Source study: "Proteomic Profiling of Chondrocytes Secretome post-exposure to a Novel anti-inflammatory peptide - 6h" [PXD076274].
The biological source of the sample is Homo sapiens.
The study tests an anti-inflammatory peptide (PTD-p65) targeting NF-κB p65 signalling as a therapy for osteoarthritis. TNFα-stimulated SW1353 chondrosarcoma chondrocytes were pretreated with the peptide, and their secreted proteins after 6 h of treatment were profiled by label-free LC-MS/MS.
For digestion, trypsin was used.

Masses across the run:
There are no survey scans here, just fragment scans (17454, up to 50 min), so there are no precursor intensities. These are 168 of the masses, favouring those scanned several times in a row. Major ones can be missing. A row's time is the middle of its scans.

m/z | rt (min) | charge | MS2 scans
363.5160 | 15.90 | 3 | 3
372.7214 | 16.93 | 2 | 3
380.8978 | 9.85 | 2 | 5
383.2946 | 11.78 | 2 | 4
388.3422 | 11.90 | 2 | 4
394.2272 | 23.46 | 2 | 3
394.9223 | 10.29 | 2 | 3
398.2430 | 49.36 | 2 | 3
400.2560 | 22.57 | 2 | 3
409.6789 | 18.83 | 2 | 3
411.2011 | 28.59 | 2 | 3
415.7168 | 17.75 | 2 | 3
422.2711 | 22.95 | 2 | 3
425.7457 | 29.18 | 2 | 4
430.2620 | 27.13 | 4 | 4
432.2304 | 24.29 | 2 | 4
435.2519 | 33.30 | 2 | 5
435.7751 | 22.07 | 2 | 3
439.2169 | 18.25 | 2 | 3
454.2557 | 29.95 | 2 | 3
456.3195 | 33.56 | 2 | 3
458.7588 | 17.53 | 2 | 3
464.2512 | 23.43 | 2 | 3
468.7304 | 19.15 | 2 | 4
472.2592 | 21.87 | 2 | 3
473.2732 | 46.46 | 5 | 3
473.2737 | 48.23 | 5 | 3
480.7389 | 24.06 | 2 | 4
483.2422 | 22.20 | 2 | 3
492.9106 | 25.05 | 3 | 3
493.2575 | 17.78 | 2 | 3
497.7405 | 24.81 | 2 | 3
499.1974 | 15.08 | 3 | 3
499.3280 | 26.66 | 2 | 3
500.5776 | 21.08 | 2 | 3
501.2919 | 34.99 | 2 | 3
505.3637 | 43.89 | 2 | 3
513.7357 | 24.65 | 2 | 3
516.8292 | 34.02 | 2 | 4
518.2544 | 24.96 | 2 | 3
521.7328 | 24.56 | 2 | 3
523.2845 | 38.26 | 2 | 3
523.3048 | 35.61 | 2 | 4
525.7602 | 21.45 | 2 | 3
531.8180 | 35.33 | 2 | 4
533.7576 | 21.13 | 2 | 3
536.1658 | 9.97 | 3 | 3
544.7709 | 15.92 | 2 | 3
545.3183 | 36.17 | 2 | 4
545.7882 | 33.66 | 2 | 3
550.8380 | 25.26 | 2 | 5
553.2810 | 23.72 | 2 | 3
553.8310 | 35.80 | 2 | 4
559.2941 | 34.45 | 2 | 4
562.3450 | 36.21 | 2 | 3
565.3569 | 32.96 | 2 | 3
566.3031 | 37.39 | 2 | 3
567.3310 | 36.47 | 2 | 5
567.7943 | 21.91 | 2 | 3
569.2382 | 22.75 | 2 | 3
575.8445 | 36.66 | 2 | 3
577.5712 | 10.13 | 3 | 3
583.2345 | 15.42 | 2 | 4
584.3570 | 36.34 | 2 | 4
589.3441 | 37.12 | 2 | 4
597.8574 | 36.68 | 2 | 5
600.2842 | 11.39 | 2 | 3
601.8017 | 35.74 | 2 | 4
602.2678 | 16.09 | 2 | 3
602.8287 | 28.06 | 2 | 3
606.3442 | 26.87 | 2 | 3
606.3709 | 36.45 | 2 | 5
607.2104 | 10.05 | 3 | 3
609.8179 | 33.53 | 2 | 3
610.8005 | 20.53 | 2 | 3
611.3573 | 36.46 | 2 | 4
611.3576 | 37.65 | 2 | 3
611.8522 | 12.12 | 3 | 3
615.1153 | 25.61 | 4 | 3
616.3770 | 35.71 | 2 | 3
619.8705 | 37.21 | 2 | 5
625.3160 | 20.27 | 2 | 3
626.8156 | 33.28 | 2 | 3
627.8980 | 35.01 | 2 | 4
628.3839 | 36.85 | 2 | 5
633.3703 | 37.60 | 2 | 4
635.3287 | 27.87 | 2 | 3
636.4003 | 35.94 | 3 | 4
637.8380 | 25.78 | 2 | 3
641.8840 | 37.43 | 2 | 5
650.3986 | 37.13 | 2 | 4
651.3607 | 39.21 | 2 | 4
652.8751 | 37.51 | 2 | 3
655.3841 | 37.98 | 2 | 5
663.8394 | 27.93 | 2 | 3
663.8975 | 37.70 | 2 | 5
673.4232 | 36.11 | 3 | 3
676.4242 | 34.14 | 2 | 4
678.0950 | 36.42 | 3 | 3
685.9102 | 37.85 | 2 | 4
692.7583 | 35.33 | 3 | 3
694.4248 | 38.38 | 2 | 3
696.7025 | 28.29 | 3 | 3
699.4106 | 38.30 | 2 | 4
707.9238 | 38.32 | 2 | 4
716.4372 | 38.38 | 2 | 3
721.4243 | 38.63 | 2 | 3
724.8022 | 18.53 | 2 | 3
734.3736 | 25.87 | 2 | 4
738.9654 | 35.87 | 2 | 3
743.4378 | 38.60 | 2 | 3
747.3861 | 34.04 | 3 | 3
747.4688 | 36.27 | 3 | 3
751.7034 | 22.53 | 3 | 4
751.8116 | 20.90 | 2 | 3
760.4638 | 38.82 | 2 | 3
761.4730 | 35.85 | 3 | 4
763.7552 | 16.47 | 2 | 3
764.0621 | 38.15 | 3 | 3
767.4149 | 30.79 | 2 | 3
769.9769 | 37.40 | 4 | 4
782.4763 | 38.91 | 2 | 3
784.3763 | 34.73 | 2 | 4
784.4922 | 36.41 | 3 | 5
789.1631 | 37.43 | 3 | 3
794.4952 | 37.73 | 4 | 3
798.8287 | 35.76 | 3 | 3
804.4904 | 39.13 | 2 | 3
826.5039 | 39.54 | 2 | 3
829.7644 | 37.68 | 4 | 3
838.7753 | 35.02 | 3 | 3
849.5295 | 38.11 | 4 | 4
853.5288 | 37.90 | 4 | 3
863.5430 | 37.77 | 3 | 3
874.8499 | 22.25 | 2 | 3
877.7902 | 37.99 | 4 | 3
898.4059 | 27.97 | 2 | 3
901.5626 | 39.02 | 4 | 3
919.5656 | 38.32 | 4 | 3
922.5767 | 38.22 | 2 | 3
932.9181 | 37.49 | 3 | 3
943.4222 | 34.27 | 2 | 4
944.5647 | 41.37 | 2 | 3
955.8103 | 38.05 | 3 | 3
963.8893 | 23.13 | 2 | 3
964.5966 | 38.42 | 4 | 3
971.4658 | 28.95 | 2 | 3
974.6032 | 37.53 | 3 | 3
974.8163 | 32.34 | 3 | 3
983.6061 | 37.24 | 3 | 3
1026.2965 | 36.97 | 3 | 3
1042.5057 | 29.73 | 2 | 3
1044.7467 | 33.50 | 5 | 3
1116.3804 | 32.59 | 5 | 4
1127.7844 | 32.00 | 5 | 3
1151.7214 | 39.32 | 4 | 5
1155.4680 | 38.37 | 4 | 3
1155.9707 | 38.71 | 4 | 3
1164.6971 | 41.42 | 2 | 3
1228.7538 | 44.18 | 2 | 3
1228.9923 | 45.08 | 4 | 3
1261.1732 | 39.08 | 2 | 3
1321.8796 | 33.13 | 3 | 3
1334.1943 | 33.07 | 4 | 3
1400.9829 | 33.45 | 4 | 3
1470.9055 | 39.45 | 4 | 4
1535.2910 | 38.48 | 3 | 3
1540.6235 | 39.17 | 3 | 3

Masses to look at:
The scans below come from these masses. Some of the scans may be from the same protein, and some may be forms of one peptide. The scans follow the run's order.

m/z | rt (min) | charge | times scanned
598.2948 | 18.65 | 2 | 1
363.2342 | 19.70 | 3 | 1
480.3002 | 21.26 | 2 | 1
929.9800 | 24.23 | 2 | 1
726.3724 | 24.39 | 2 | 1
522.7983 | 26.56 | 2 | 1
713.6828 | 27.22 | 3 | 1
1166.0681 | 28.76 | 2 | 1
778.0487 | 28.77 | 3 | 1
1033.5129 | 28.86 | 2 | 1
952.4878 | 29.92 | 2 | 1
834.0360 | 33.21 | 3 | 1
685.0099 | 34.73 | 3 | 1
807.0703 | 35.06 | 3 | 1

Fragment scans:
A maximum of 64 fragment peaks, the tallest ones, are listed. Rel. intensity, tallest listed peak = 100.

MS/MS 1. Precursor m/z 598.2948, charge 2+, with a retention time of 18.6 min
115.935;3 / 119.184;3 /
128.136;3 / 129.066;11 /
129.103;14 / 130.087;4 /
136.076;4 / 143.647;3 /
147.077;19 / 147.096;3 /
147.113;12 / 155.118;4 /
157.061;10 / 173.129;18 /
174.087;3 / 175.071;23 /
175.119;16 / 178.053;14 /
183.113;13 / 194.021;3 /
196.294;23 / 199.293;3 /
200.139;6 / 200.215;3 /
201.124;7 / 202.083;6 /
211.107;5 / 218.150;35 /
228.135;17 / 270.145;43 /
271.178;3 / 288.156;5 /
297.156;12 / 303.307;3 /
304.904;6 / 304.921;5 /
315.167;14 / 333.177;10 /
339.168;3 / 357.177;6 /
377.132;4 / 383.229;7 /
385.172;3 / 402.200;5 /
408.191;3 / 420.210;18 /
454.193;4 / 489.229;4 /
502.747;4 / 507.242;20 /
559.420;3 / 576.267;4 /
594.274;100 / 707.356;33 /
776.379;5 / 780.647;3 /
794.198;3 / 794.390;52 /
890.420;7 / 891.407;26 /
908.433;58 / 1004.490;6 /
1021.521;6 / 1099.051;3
Proposed sequence: SSLNSISSSDAK, 0.99
Fragment ions: 129.103 (y1-H2O), 130.087 (y1-NH3), 147.077 (a2), 147.113 (y1), 157.061 (b2-H2O), 174.087 (internal-NS-CO), 175.071 (b2), 200.139 (y2-H2O), 201.124 (y2-NH3), 202.083 (internal-NS), 218.150 (y2), 228.135 (internal-LN), 270.145 (b3-H2O), 288.156 (b3), 315.167 (y3-H2O), 333.177 (y3), 377.132 (internal-SSSD), 385.172 (b4-NH3), 402.200 (b4), 420.210 (y4), 489.229 (b5), 502.747 (y10-NH3^2), 507.242 (y5), 576.267 (y6-H2O), 594.274 (y6), 707.356 (y7), 776.379 (b8), 794.390 (y8), 890.420 (y9-H2O), 891.407 (y9-NH3), 908.433 (y9), 1004.490 (y10-NH3), 1021.521 (y10)

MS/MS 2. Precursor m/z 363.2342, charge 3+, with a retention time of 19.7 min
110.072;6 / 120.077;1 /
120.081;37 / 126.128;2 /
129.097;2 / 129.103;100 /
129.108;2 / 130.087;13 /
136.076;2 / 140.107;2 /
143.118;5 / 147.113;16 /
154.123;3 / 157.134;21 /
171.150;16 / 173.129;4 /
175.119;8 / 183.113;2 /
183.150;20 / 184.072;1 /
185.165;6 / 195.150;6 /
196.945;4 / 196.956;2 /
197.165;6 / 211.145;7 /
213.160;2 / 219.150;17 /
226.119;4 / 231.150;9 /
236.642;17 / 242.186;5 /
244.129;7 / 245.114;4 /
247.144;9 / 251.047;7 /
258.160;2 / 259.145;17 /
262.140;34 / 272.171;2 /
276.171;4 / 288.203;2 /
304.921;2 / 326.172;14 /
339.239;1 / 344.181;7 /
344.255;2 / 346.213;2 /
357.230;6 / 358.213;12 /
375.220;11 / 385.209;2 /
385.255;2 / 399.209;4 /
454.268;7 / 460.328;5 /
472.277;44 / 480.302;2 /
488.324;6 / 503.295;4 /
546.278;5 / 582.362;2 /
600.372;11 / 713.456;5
Proposed sequence: KFVIKPIDK, 0.99
Fragment ions: 120.081 (imm. F), 129.103 (y1-H2O), 130.087 (y1-NH3), 147.113 (y1), 183.150 (internal-PI-CO), 185.165 (internal-VI-CO), 211.145 (internal-PI), 213.160 (internal-VI), 219.150 (internal-FV-CO), 236.642 (y4^2), 242.186 (internal-IK), 244.129 (y2-H2O), 245.114 (y2-NH3), 247.144 (internal-FV), 258.160 (b2-H2O), 259.145 (b2-NH3), 262.140 (y2), 276.171 (b2), 326.172 (internal-PID), 339.239 (internal-IKP), 357.230 (y6^2), 358.213 (b3-NH3), 375.220 (y3), 454.268 (y4-H2O), 460.328 (a4), 472.277 (y4), 480.302 (y8^2), 488.324 (b4), 582.362 (y5-H2O), 600.372 (y5), 713.456 (y6)

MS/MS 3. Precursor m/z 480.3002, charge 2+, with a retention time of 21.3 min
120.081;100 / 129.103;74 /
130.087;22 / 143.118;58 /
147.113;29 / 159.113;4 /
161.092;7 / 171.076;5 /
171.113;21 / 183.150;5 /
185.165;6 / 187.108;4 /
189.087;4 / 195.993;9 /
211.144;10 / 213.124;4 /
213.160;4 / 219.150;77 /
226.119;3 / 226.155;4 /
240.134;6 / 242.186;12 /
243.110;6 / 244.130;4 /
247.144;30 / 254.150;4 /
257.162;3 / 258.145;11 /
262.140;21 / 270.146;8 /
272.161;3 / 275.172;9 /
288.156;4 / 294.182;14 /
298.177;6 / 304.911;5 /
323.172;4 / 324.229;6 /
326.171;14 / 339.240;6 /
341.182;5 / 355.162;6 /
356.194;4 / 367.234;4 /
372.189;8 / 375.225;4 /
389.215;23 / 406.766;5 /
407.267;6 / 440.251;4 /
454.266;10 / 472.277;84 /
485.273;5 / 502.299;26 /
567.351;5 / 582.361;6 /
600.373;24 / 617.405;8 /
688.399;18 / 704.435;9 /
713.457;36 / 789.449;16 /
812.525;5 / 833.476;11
Relative to scan 2, the neutral mass is about 128.09 Da lighter. Recurring here: that scan's y1, y2, y3, y4, y5 and y6.
Proposed sequence: FVIKPIDK, 0.99
Fragment ions: 120.081 (imm. F), 129.103 (y1-H2O), 130.087 (y1-NH3), 147.113 (y1), 183.150 (internal-PI-CO), 185.165 (internal-VI-CO), 211.144 (internal-PI), 213.160 (internal-VI), 219.150 (a2), 226.155 (internal-KP), 242.186 (internal-IK), 244.130 (y2-H2O), 247.144 (b2), 262.140 (y2), 326.171 (internal-PID), 339.240 (internal-IKP), 375.225 (y3), 406.766 (y7^2), 454.266 (y4-H2O), 472.277 (y4), 582.361 (y5-H2O), 600.373 (y5), 713.457 (y6), 812.525 (y7)
Looks chimeric with: KESPLLFK (2+, m/z 481.29): 258.145 (b2), 294.182 (y2), 407.267 (y3), 617.405 (y5), 704.435 (y6), 833.476 (y7)

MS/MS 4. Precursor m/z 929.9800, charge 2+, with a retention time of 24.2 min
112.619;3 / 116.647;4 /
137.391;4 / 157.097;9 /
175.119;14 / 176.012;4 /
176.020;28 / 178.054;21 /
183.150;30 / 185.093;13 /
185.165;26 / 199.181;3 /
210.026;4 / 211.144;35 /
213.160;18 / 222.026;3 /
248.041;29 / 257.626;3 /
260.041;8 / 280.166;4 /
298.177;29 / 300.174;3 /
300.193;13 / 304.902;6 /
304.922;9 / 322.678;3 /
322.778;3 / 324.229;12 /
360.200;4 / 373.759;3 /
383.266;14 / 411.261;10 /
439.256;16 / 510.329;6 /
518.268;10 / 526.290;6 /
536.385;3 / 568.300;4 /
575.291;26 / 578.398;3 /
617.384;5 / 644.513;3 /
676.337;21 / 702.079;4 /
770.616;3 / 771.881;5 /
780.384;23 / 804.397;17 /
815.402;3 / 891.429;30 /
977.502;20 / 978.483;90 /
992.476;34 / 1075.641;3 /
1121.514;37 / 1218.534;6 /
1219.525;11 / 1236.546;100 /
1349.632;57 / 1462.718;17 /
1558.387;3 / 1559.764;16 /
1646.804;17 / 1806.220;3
Proposed sequence: IVSPLIDETSQTGGTGQR, 0.99
Fragment ions: 157.097 (internal-SP-CO), 175.119 (y1), 183.150 (internal-PL-CO), 185.093 (internal-SP), 185.165 (a2), 211.144 (internal-PL), 213.160 (b2), 280.166 (internal-SPL-H2O), 298.177 (internal-SPL), 300.193 (b3), 324.229 (internal-PLI), 360.200 (y3), 411.261 (internal-SPLI), 439.256 (internal-PLID), 510.329 (b5), 518.268 (y5), 568.300 (internal-PLIDE), 575.291 (y6), 676.337 (y7), 771.881 (y15-NH3^2), 780.384 (y15^2), 804.397 (y8), 891.429 (y9), 992.476 (y10), 1121.514 (y11), 1218.534 (y12-H2O), 1219.525 (y12-NH3), 1236.546 (y12), 1349.632 (y13), 1462.718 (y14), 1559.764 (y15), 1646.804 (y16)

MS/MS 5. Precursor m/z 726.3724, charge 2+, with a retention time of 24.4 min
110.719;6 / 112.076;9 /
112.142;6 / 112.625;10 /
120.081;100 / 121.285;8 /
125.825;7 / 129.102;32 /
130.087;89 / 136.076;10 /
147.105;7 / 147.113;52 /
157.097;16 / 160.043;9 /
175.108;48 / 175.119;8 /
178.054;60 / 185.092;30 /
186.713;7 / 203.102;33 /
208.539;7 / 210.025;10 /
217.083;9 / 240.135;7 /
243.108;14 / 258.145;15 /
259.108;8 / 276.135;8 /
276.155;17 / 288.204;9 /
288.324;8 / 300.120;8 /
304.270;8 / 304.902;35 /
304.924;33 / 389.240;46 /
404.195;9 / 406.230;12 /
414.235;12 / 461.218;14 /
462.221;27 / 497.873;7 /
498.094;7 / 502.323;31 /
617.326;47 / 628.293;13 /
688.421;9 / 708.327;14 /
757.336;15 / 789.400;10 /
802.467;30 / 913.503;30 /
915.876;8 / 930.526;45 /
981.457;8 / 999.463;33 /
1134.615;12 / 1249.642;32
Proposed sequence: TTDGFQNSVILEK, 0.99
Fragment ions: 120.081 (imm. F), 129.102 (y1-H2O), 130.087 (y1-NH3), 147.113 (y1), 175.108 (a2), 185.092 (b2-H2O), 203.102 (b2), 217.083 (internal-TD), 243.108 (internal-QN), 258.145 (y2-H2O), 276.135 (internal-FQ), 276.155 (y2), 300.120 (b3-H2O), 389.240 (y3), 414.235 (internal-NSVI), 502.323 (y4), 688.421 (y6), 802.467 (y7), 913.503 (y8-NH3), 930.526 (y8), 1134.615 (y10), 1249.642 (y11)

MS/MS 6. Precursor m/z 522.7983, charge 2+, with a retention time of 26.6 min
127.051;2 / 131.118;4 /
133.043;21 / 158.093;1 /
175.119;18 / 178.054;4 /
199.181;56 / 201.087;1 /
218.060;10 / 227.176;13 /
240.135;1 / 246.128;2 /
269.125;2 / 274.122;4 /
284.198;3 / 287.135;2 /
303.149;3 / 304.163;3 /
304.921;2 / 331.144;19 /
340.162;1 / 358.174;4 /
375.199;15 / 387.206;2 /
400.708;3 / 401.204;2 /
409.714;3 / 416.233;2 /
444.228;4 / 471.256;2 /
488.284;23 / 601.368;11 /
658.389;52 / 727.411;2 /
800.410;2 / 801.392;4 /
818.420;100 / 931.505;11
Proposed sequence: LLC[Carbamidomethyl]GLLAER, 0.99
Fragment ions: 133.043 (imm. C(cam)), 158.093 (y1-NH3), 175.119 (y1), 199.181 (a2), 201.087 (internal-AE), 218.060 (internal-C[Carbamidomethyl]G), 227.176 (b2), 246.128 (internal-LC[Carbamidomethyl]-CO), 274.122 (internal-LC[Carbamidomethyl]), 284.198 (internal-GLL), 287.135 (y2-NH3), 304.163 (y2), 331.144 (internal-LC[Carbamidomethyl]G), 358.174 (y3-NH3), 375.199 (y3), 387.206 (b3), 400.708 (y7-H2O^2), 401.204 (y7-NH3^2), 409.714 (y7^2), 416.233 (a4), 444.228 (b4), 471.256 (y4-NH3), 488.284 (y4), 601.368 (y5), 658.389 (y6), 800.410 (y7-H2O), 801.392 (y7-NH3), 818.420 (y7), 931.505 (y8)

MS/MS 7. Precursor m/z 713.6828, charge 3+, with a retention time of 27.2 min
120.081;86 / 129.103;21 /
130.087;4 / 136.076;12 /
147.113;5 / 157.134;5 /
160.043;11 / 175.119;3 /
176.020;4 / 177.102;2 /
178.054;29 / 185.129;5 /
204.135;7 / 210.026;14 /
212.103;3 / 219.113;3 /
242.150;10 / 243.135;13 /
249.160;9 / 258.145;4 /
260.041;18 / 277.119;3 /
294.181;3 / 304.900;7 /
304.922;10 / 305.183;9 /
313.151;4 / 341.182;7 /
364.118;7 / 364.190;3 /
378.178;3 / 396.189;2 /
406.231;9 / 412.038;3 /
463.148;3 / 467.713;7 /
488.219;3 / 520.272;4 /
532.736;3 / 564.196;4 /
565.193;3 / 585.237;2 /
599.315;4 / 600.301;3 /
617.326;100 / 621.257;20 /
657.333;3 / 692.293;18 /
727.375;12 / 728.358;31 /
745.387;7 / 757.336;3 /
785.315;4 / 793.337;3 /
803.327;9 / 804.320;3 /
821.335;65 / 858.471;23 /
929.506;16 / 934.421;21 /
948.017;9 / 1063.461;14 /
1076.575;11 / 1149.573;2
Proposed sequence: [Carbamidomethyl]-VTTM[Oxidation]DAELEFAIQPNTTGK, 0.75
Fragment ions: 120.081 (imm. F), 129.103 (a1), 130.087 (y1-NH3), 147.113 (y1), 157.134 (internal-AI-CO), 185.129 (internal-AI), 204.135 (y2), 212.103 (internal-PN), 219.113 (internal-FA), 242.150 (internal-IQ), 243.135 (internal-EL), 258.145 (b2), 277.119 (internal-EF), 305.183 (y3), 313.151 (internal-PNT), 341.182 (b3-H2O), 364.118 (internal-TM[Oxidation]D), 364.190 (y7-H2O^2), 406.231 (y4), 463.148 (internal-M[Oxidation]DAE), 488.219 (b4-H2O), 520.272 (y5), 599.315 (y6-H2O), 600.301 (y6-NH3), 617.326 (y6), 621.257 (b5), 692.293 (b6), 727.375 (y7-H2O), 728.358 (y7-NH3), 745.387 (y7), 757.336 (b7-CH4SO), 793.337 (a7), 803.327 (b7-H2O), 821.335 (b7), 858.471 (y8), 929.506 (y9), 934.421 (b8), 1063.461 (b9), 1076.575 (y10)

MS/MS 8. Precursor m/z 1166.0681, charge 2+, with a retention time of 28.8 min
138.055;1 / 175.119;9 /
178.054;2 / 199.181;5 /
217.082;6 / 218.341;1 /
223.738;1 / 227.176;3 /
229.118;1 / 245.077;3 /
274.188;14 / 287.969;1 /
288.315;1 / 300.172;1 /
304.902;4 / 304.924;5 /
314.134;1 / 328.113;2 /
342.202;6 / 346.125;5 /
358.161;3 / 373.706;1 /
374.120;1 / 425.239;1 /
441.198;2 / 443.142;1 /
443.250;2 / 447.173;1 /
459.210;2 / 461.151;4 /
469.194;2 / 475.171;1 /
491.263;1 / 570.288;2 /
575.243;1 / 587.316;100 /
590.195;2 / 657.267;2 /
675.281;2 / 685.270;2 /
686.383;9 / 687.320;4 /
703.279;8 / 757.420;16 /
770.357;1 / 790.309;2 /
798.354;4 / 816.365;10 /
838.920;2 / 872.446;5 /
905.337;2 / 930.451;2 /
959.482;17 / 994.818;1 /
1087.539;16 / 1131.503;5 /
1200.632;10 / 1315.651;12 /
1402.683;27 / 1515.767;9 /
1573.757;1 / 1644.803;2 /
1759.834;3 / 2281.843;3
Proposed sequence: LLDTEDELSDIQSDAVPSEVR, 0.99
Fragment ions: 175.119 (y1), 199.181 (a2), 217.082 (internal-DT), 227.176 (b2), 229.118 (internal-LD), 245.077 (internal-ED), 274.188 (y2), 314.134 (internal-PSE), 328.113 (internal-DTE-H2O), 342.202 (b3), 346.125 (internal-DTE), 358.161 (internal-DEL), 374.120 (internal-EDE), 425.239 (b4-H2O), 443.250 (b4), 459.210 (internal-LDTE), 461.151 (internal-DTED), 475.171 (internal-TEDE), 570.288 (y5-NH3), 587.316 (y5), 686.383 (y6), 687.320 (b6), 757.420 (y7), 798.354 (b7-H2O), 816.365 (b7), 872.446 (y8), 959.482 (y9), 1087.539 (y10), 1131.503 (b10), 1200.632 (y11), 1315.651 (y12), 1402.683 (y13), 1515.767 (y14), 1644.803 (y15), 1759.834 (y16)

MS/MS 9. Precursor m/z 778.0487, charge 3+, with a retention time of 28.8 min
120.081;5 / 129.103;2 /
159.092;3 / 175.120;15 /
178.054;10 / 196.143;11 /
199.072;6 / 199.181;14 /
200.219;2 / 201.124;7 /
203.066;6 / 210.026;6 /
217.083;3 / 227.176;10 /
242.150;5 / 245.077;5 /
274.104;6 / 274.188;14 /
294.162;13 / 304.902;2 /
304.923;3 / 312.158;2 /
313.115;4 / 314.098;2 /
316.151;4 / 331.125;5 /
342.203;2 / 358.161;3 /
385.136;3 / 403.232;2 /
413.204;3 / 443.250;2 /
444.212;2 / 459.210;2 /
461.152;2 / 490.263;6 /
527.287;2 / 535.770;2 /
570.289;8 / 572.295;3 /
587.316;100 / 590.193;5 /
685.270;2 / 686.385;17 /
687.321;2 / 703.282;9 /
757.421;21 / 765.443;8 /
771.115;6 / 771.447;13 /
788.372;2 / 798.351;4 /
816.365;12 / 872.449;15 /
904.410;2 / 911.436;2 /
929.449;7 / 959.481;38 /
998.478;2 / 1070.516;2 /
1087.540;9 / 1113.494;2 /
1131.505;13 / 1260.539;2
Proposed sequence: LLDTEDELSDIQSDAVPSEVR via the M+1 peak, 0.99
Fragment ions: 175.120 (y1), 199.072 (internal-DT-H2O), 199.181 (a2), 201.124 (internal-LS), 203.066 (internal-SD), 217.083 (internal-DT), 227.176 (b2), 242.150 (internal-IQ), 245.077 (internal-ED), 274.104 (internal-SDA), 274.188 (y2), 294.162 (y5^2), 313.115 (internal-QSD-H2O), 316.151 (internal-LSD), 331.125 (internal-QSD), 342.203 (b3), 358.161 (internal-DEL), 403.232 (y3), 413.204 (internal-VPSE), 443.250 (b4), 444.212 (internal-SDIQ), 459.210 (internal-LDTE), 461.152 (internal-DTED), 490.263 (y4), 570.289 (y5-NH3), 572.295 (b5), 587.316 (y5), 686.385 (y6), 687.321 (b6), 757.421 (y7), 788.372 (a7), 798.351 (b7-H2O), 816.365 (b7), 872.449 (y8), 911.436 (b8-H2O), 929.449 (b8), 959.481 (y9), 998.478 (b9-H2O), 1070.516 (y10-NH3), 1087.540 (y10), 1113.494 (b10-H2O), 1131.505 (b10)

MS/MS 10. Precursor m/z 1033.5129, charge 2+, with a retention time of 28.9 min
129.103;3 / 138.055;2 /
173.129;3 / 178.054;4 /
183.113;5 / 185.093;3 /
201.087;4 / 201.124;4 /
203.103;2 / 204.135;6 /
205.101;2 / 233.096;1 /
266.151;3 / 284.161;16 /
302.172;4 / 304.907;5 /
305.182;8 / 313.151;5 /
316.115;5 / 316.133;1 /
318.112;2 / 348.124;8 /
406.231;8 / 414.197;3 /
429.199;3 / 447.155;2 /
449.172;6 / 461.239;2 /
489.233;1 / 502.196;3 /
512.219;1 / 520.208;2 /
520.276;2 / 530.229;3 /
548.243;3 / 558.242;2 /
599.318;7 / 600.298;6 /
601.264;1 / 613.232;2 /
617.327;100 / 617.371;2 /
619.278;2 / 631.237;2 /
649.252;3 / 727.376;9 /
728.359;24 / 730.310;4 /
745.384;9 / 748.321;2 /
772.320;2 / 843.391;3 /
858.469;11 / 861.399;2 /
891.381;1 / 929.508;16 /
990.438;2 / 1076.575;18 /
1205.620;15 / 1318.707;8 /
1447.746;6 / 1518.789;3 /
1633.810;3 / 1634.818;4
Proposed sequence: VTTMDAELEFAIQPNTTGK, 0.99
Fragment ions: 129.103 (y1-H2O), 173.129 (a2), 183.113 (b2-H2O), 185.093 (internal-TT-H2O), 201.087 (internal-AE), 201.124 (b2), 203.103 (internal-TT), 204.135 (y2), 205.101 (internal-TM-CO), 233.096 (internal-TM), 284.161 (b3-H2O), 302.172 (b3), 305.182 (y3), 313.151 (internal-PNT), 316.115 (internal-DAE), 318.112 (internal-MDA), 348.124 (internal-TMD), 406.231 (y4), 414.197 (internal-PNTT), 429.199 (internal-DAEL), 447.155 (internal-MDAE), 449.172 (internal-TTMD), 461.239 (internal-LEFA), 520.276 (y5), 530.229 (b5-H2O), 548.243 (b5), 599.318 (y6-H2O), 600.298 (y6-NH3), 601.264 (b6-H2O), 617.327 (y6), 619.278 (b6), 727.376 (y7-H2O), 728.359 (y7-NH3), 730.310 (b7-H2O), 745.384 (y7), 748.321 (b7), 843.391 (b8-H2O), 858.469 (y8), 861.399 (b8), 929.508 (y9), 1076.575 (y10), 1205.620 (y11), 1318.707 (y12), 1447.746 (y13), 1518.789 (y14), 1633.810 (y15), 1634.818 (y15 M+1)

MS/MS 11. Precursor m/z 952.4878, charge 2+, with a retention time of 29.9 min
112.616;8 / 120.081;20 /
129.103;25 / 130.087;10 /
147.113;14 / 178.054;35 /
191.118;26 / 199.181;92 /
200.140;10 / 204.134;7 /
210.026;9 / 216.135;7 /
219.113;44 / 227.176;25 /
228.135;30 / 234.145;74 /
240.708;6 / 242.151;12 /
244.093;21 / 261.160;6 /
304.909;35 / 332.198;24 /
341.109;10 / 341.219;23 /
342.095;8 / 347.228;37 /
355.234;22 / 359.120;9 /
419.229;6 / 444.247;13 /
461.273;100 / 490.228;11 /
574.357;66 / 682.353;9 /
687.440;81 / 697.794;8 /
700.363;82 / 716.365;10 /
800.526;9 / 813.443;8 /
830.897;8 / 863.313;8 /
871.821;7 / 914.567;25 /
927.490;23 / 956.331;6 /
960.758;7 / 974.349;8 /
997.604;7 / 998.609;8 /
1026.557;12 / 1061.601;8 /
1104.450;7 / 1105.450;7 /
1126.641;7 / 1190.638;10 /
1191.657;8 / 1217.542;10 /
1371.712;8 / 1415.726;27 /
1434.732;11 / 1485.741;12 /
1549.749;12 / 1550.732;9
Proposed sequence: LLQDDEEM[Oxidation]NILINLSK, 0.99
Fragment ions: 129.103 (y1-H2O), 130.087 (y1-NH3), 147.113 (y1), 199.181 (a2), 200.140 (internal-NI-CO), 216.135 (y2-H2O), 227.176 (b2), 228.135 (internal-NI), 234.145 (y2), 242.151 (internal-LQ), 244.093 (internal-QD), 341.219 (internal-NIL), 347.228 (y3), 355.234 (b3), 359.120 (internal-QDD), 444.247 (y4-NH3), 461.273 (y4), 574.357 (y5), 687.440 (y6), 800.526 (y7), 830.897 (y14-NH3^2), 914.567 (y8), 997.604 (y9-CH4SO), 998.609 (y9-CH4SO M+1), 1061.601 (y9), 1104.450 (b9), 1105.450 (b9 M+1), 1126.641 (y10-CH4SO), 1190.638 (y10), 1217.542 (b10), 1434.732 (y12), 1485.741 (y13-CH4SO), 1549.749 (y13)

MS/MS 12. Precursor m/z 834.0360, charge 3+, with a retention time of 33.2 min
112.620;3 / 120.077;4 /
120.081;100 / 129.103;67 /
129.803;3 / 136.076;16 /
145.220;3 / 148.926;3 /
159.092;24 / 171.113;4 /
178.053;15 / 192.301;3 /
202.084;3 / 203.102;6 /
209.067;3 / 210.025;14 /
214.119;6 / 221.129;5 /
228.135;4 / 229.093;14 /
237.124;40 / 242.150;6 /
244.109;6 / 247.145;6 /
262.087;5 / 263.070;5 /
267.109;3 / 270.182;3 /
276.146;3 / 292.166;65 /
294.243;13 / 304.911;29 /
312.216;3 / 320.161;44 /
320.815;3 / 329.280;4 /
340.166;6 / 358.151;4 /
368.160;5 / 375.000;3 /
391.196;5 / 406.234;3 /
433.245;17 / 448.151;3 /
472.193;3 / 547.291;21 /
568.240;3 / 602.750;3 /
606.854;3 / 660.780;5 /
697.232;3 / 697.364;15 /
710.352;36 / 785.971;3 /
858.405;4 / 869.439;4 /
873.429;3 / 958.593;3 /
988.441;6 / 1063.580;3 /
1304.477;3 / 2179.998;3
Proposed sequence: [Carbamidomethyl]-VYINYYDM[Oxidation]NAANVGWNNSTFA, 0.40
Fragment ions: 120.081 (imm. F), 129.103 (a1), 136.076 (imm. Y), 159.092 (imm. W), 202.084 (internal-NS), 214.119 (internal-NV), 228.135 (internal-IN), 229.093 (internal-NN), 237.124 (y2), 244.109 (internal-GW), 262.087 (internal-M[Oxidation]N), 263.070 (internal-DM[Oxidation]), 292.166 (a2), 320.161 (b2), 358.151 (internal-GWN), 391.196 (internal-YIN), 433.245 (b3), 448.151 (internal-DM[Oxidation]NA), 472.193 (internal-GWNN), 547.291 (b4), 710.352 (b5), 988.441 (b7)

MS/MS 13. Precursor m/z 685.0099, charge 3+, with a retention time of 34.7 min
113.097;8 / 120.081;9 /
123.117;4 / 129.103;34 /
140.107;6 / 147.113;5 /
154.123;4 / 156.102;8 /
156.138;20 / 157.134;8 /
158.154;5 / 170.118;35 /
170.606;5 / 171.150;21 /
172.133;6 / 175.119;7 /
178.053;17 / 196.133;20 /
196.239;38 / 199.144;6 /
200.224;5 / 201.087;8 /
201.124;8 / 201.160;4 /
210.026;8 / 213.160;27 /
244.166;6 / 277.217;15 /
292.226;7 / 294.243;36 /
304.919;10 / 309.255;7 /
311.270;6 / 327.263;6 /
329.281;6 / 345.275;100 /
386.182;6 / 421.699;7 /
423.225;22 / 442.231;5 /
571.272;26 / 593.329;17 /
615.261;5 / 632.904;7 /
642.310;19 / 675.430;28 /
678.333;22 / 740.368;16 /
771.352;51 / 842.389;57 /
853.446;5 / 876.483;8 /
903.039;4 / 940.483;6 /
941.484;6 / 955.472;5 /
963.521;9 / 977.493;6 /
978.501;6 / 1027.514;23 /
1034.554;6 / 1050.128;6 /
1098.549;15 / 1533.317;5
Proposed sequence: [Carbamidomethyl]-VPSTEAEALASSLM[Oxidation]GLFEK, 0.75
Fragment ions: 120.081 (imm. F), 129.103 (a1), 147.113 (y1), 423.225 (y3), 442.231 (b4), 571.272 (b5), 593.329 (y5), 615.261 (internal-PSTEAE), 642.310 (b6), 740.368 (y6), 771.352 (b7), 842.389 (b8), 853.446 (y7), 876.483 (y8-CH4SO), 940.483 (y8), 941.484 (y8 M+1), 955.472 (b9), 963.521 (y9-CH4SO), 1027.514 (y9), 1034.554 (y10-CH4SO), 1098.549 (y10)

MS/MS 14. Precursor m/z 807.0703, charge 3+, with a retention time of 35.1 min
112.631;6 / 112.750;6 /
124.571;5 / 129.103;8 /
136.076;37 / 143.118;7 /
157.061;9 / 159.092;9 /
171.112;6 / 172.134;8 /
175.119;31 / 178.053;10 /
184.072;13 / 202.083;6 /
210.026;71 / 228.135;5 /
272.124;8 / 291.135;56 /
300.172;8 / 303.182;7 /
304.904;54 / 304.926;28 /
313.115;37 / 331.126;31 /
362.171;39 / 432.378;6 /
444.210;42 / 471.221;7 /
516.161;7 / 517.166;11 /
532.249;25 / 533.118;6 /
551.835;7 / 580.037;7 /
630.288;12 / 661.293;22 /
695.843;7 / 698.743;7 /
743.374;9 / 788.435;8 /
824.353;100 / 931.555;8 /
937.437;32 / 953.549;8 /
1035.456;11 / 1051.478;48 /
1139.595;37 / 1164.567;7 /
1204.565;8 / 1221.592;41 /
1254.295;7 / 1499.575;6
Proposed sequence: [Carbamidomethyl]-GSELWLGVDALGLNIYEQNDR, 0.75
Fragment ions: 136.076 (imm. Y), 143.118 (internal-LG-CO), 159.092 (imm. W), 171.112 (internal-LG), 175.119 (y1), 184.072 (b2-H2O), 202.083 (b2), 228.135 (internal-LN), 272.124 (internal-GVD), 300.172 (internal-LW), 313.115 (b3-H2O), 331.126 (b3), 444.210 (b4), 532.249 (y4), 630.288 (b5), 661.293 (y5), 743.374 (b6), 824.353 (y6), 937.437 (y7), 1051.478 (y8), 1164.567 (y9), 1204.565 (y10-NH3), 1221.592 (y10)

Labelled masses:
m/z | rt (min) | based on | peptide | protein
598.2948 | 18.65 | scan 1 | SSLNSISSSDAK | PDE1C
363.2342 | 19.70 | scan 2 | KFVIKPIDK | MSN (or a close relative)
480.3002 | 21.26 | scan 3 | FVIKPIDK | MSN (or a close relative)
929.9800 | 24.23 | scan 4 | IVSPLIDETSQTGGTGQR | PDE1C
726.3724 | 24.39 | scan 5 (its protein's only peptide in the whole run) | TTDGFQNSVILEK | ANOS1 (rests on one peptide)
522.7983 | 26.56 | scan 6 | LLC[Carbamidomethyl]GLLAER | MIF
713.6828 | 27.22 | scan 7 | [Carbamidomethyl]-VTTM[Oxidation]DAELEFAIQPNTTGK (uncertain) | MSN (or a close relative), if the peptide is right
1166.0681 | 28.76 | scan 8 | LLDTEDELSDIQSDAVPSEVR | PDE1C
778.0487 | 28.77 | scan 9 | LLDTEDELSDIQSDAVPSEVR via the M+1 peak | PDE1C
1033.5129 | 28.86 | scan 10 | VTTMDAELEFAIQPNTTGK | MSN (or a close relative)
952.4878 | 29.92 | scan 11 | LLQDDEEM[Oxidation]NILINLSK | PDE1C
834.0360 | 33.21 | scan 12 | [Carbamidomethyl]-VYINYYDM[Oxidation]NAANVGWNNSTFA (only a guess) | MIF, if the peptide is right
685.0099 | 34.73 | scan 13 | [Carbamidomethyl]-VPSTEAEALASSLM[Oxidation]GLFEK (uncertain) | GDI2, if the peptide is right
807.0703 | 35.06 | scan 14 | [Carbamidomethyl]-GSELWLGVDALGLNIYEQNDR (uncertain) | MSN, if the peptide is right

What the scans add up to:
- Scans 1, 4, 8, 9 and 11: 4 peptides of Dual specificity calcium/calmodulin-dependent 3',5'-cyclic nucleotide phosphodiesterase 1C (PDE1C, Q14123). These scans cover residues 83-103, 308-323, 449-466 and 468-479 of its 709 residues.
- Scans 2, 3 and 10: 3 peptides of Moesin (MSN, P26038). These scans cover residues 9-27 and 254-262 of its 577 residues. Each could also come from a close relative. Scans 7 and 14 may belong here too.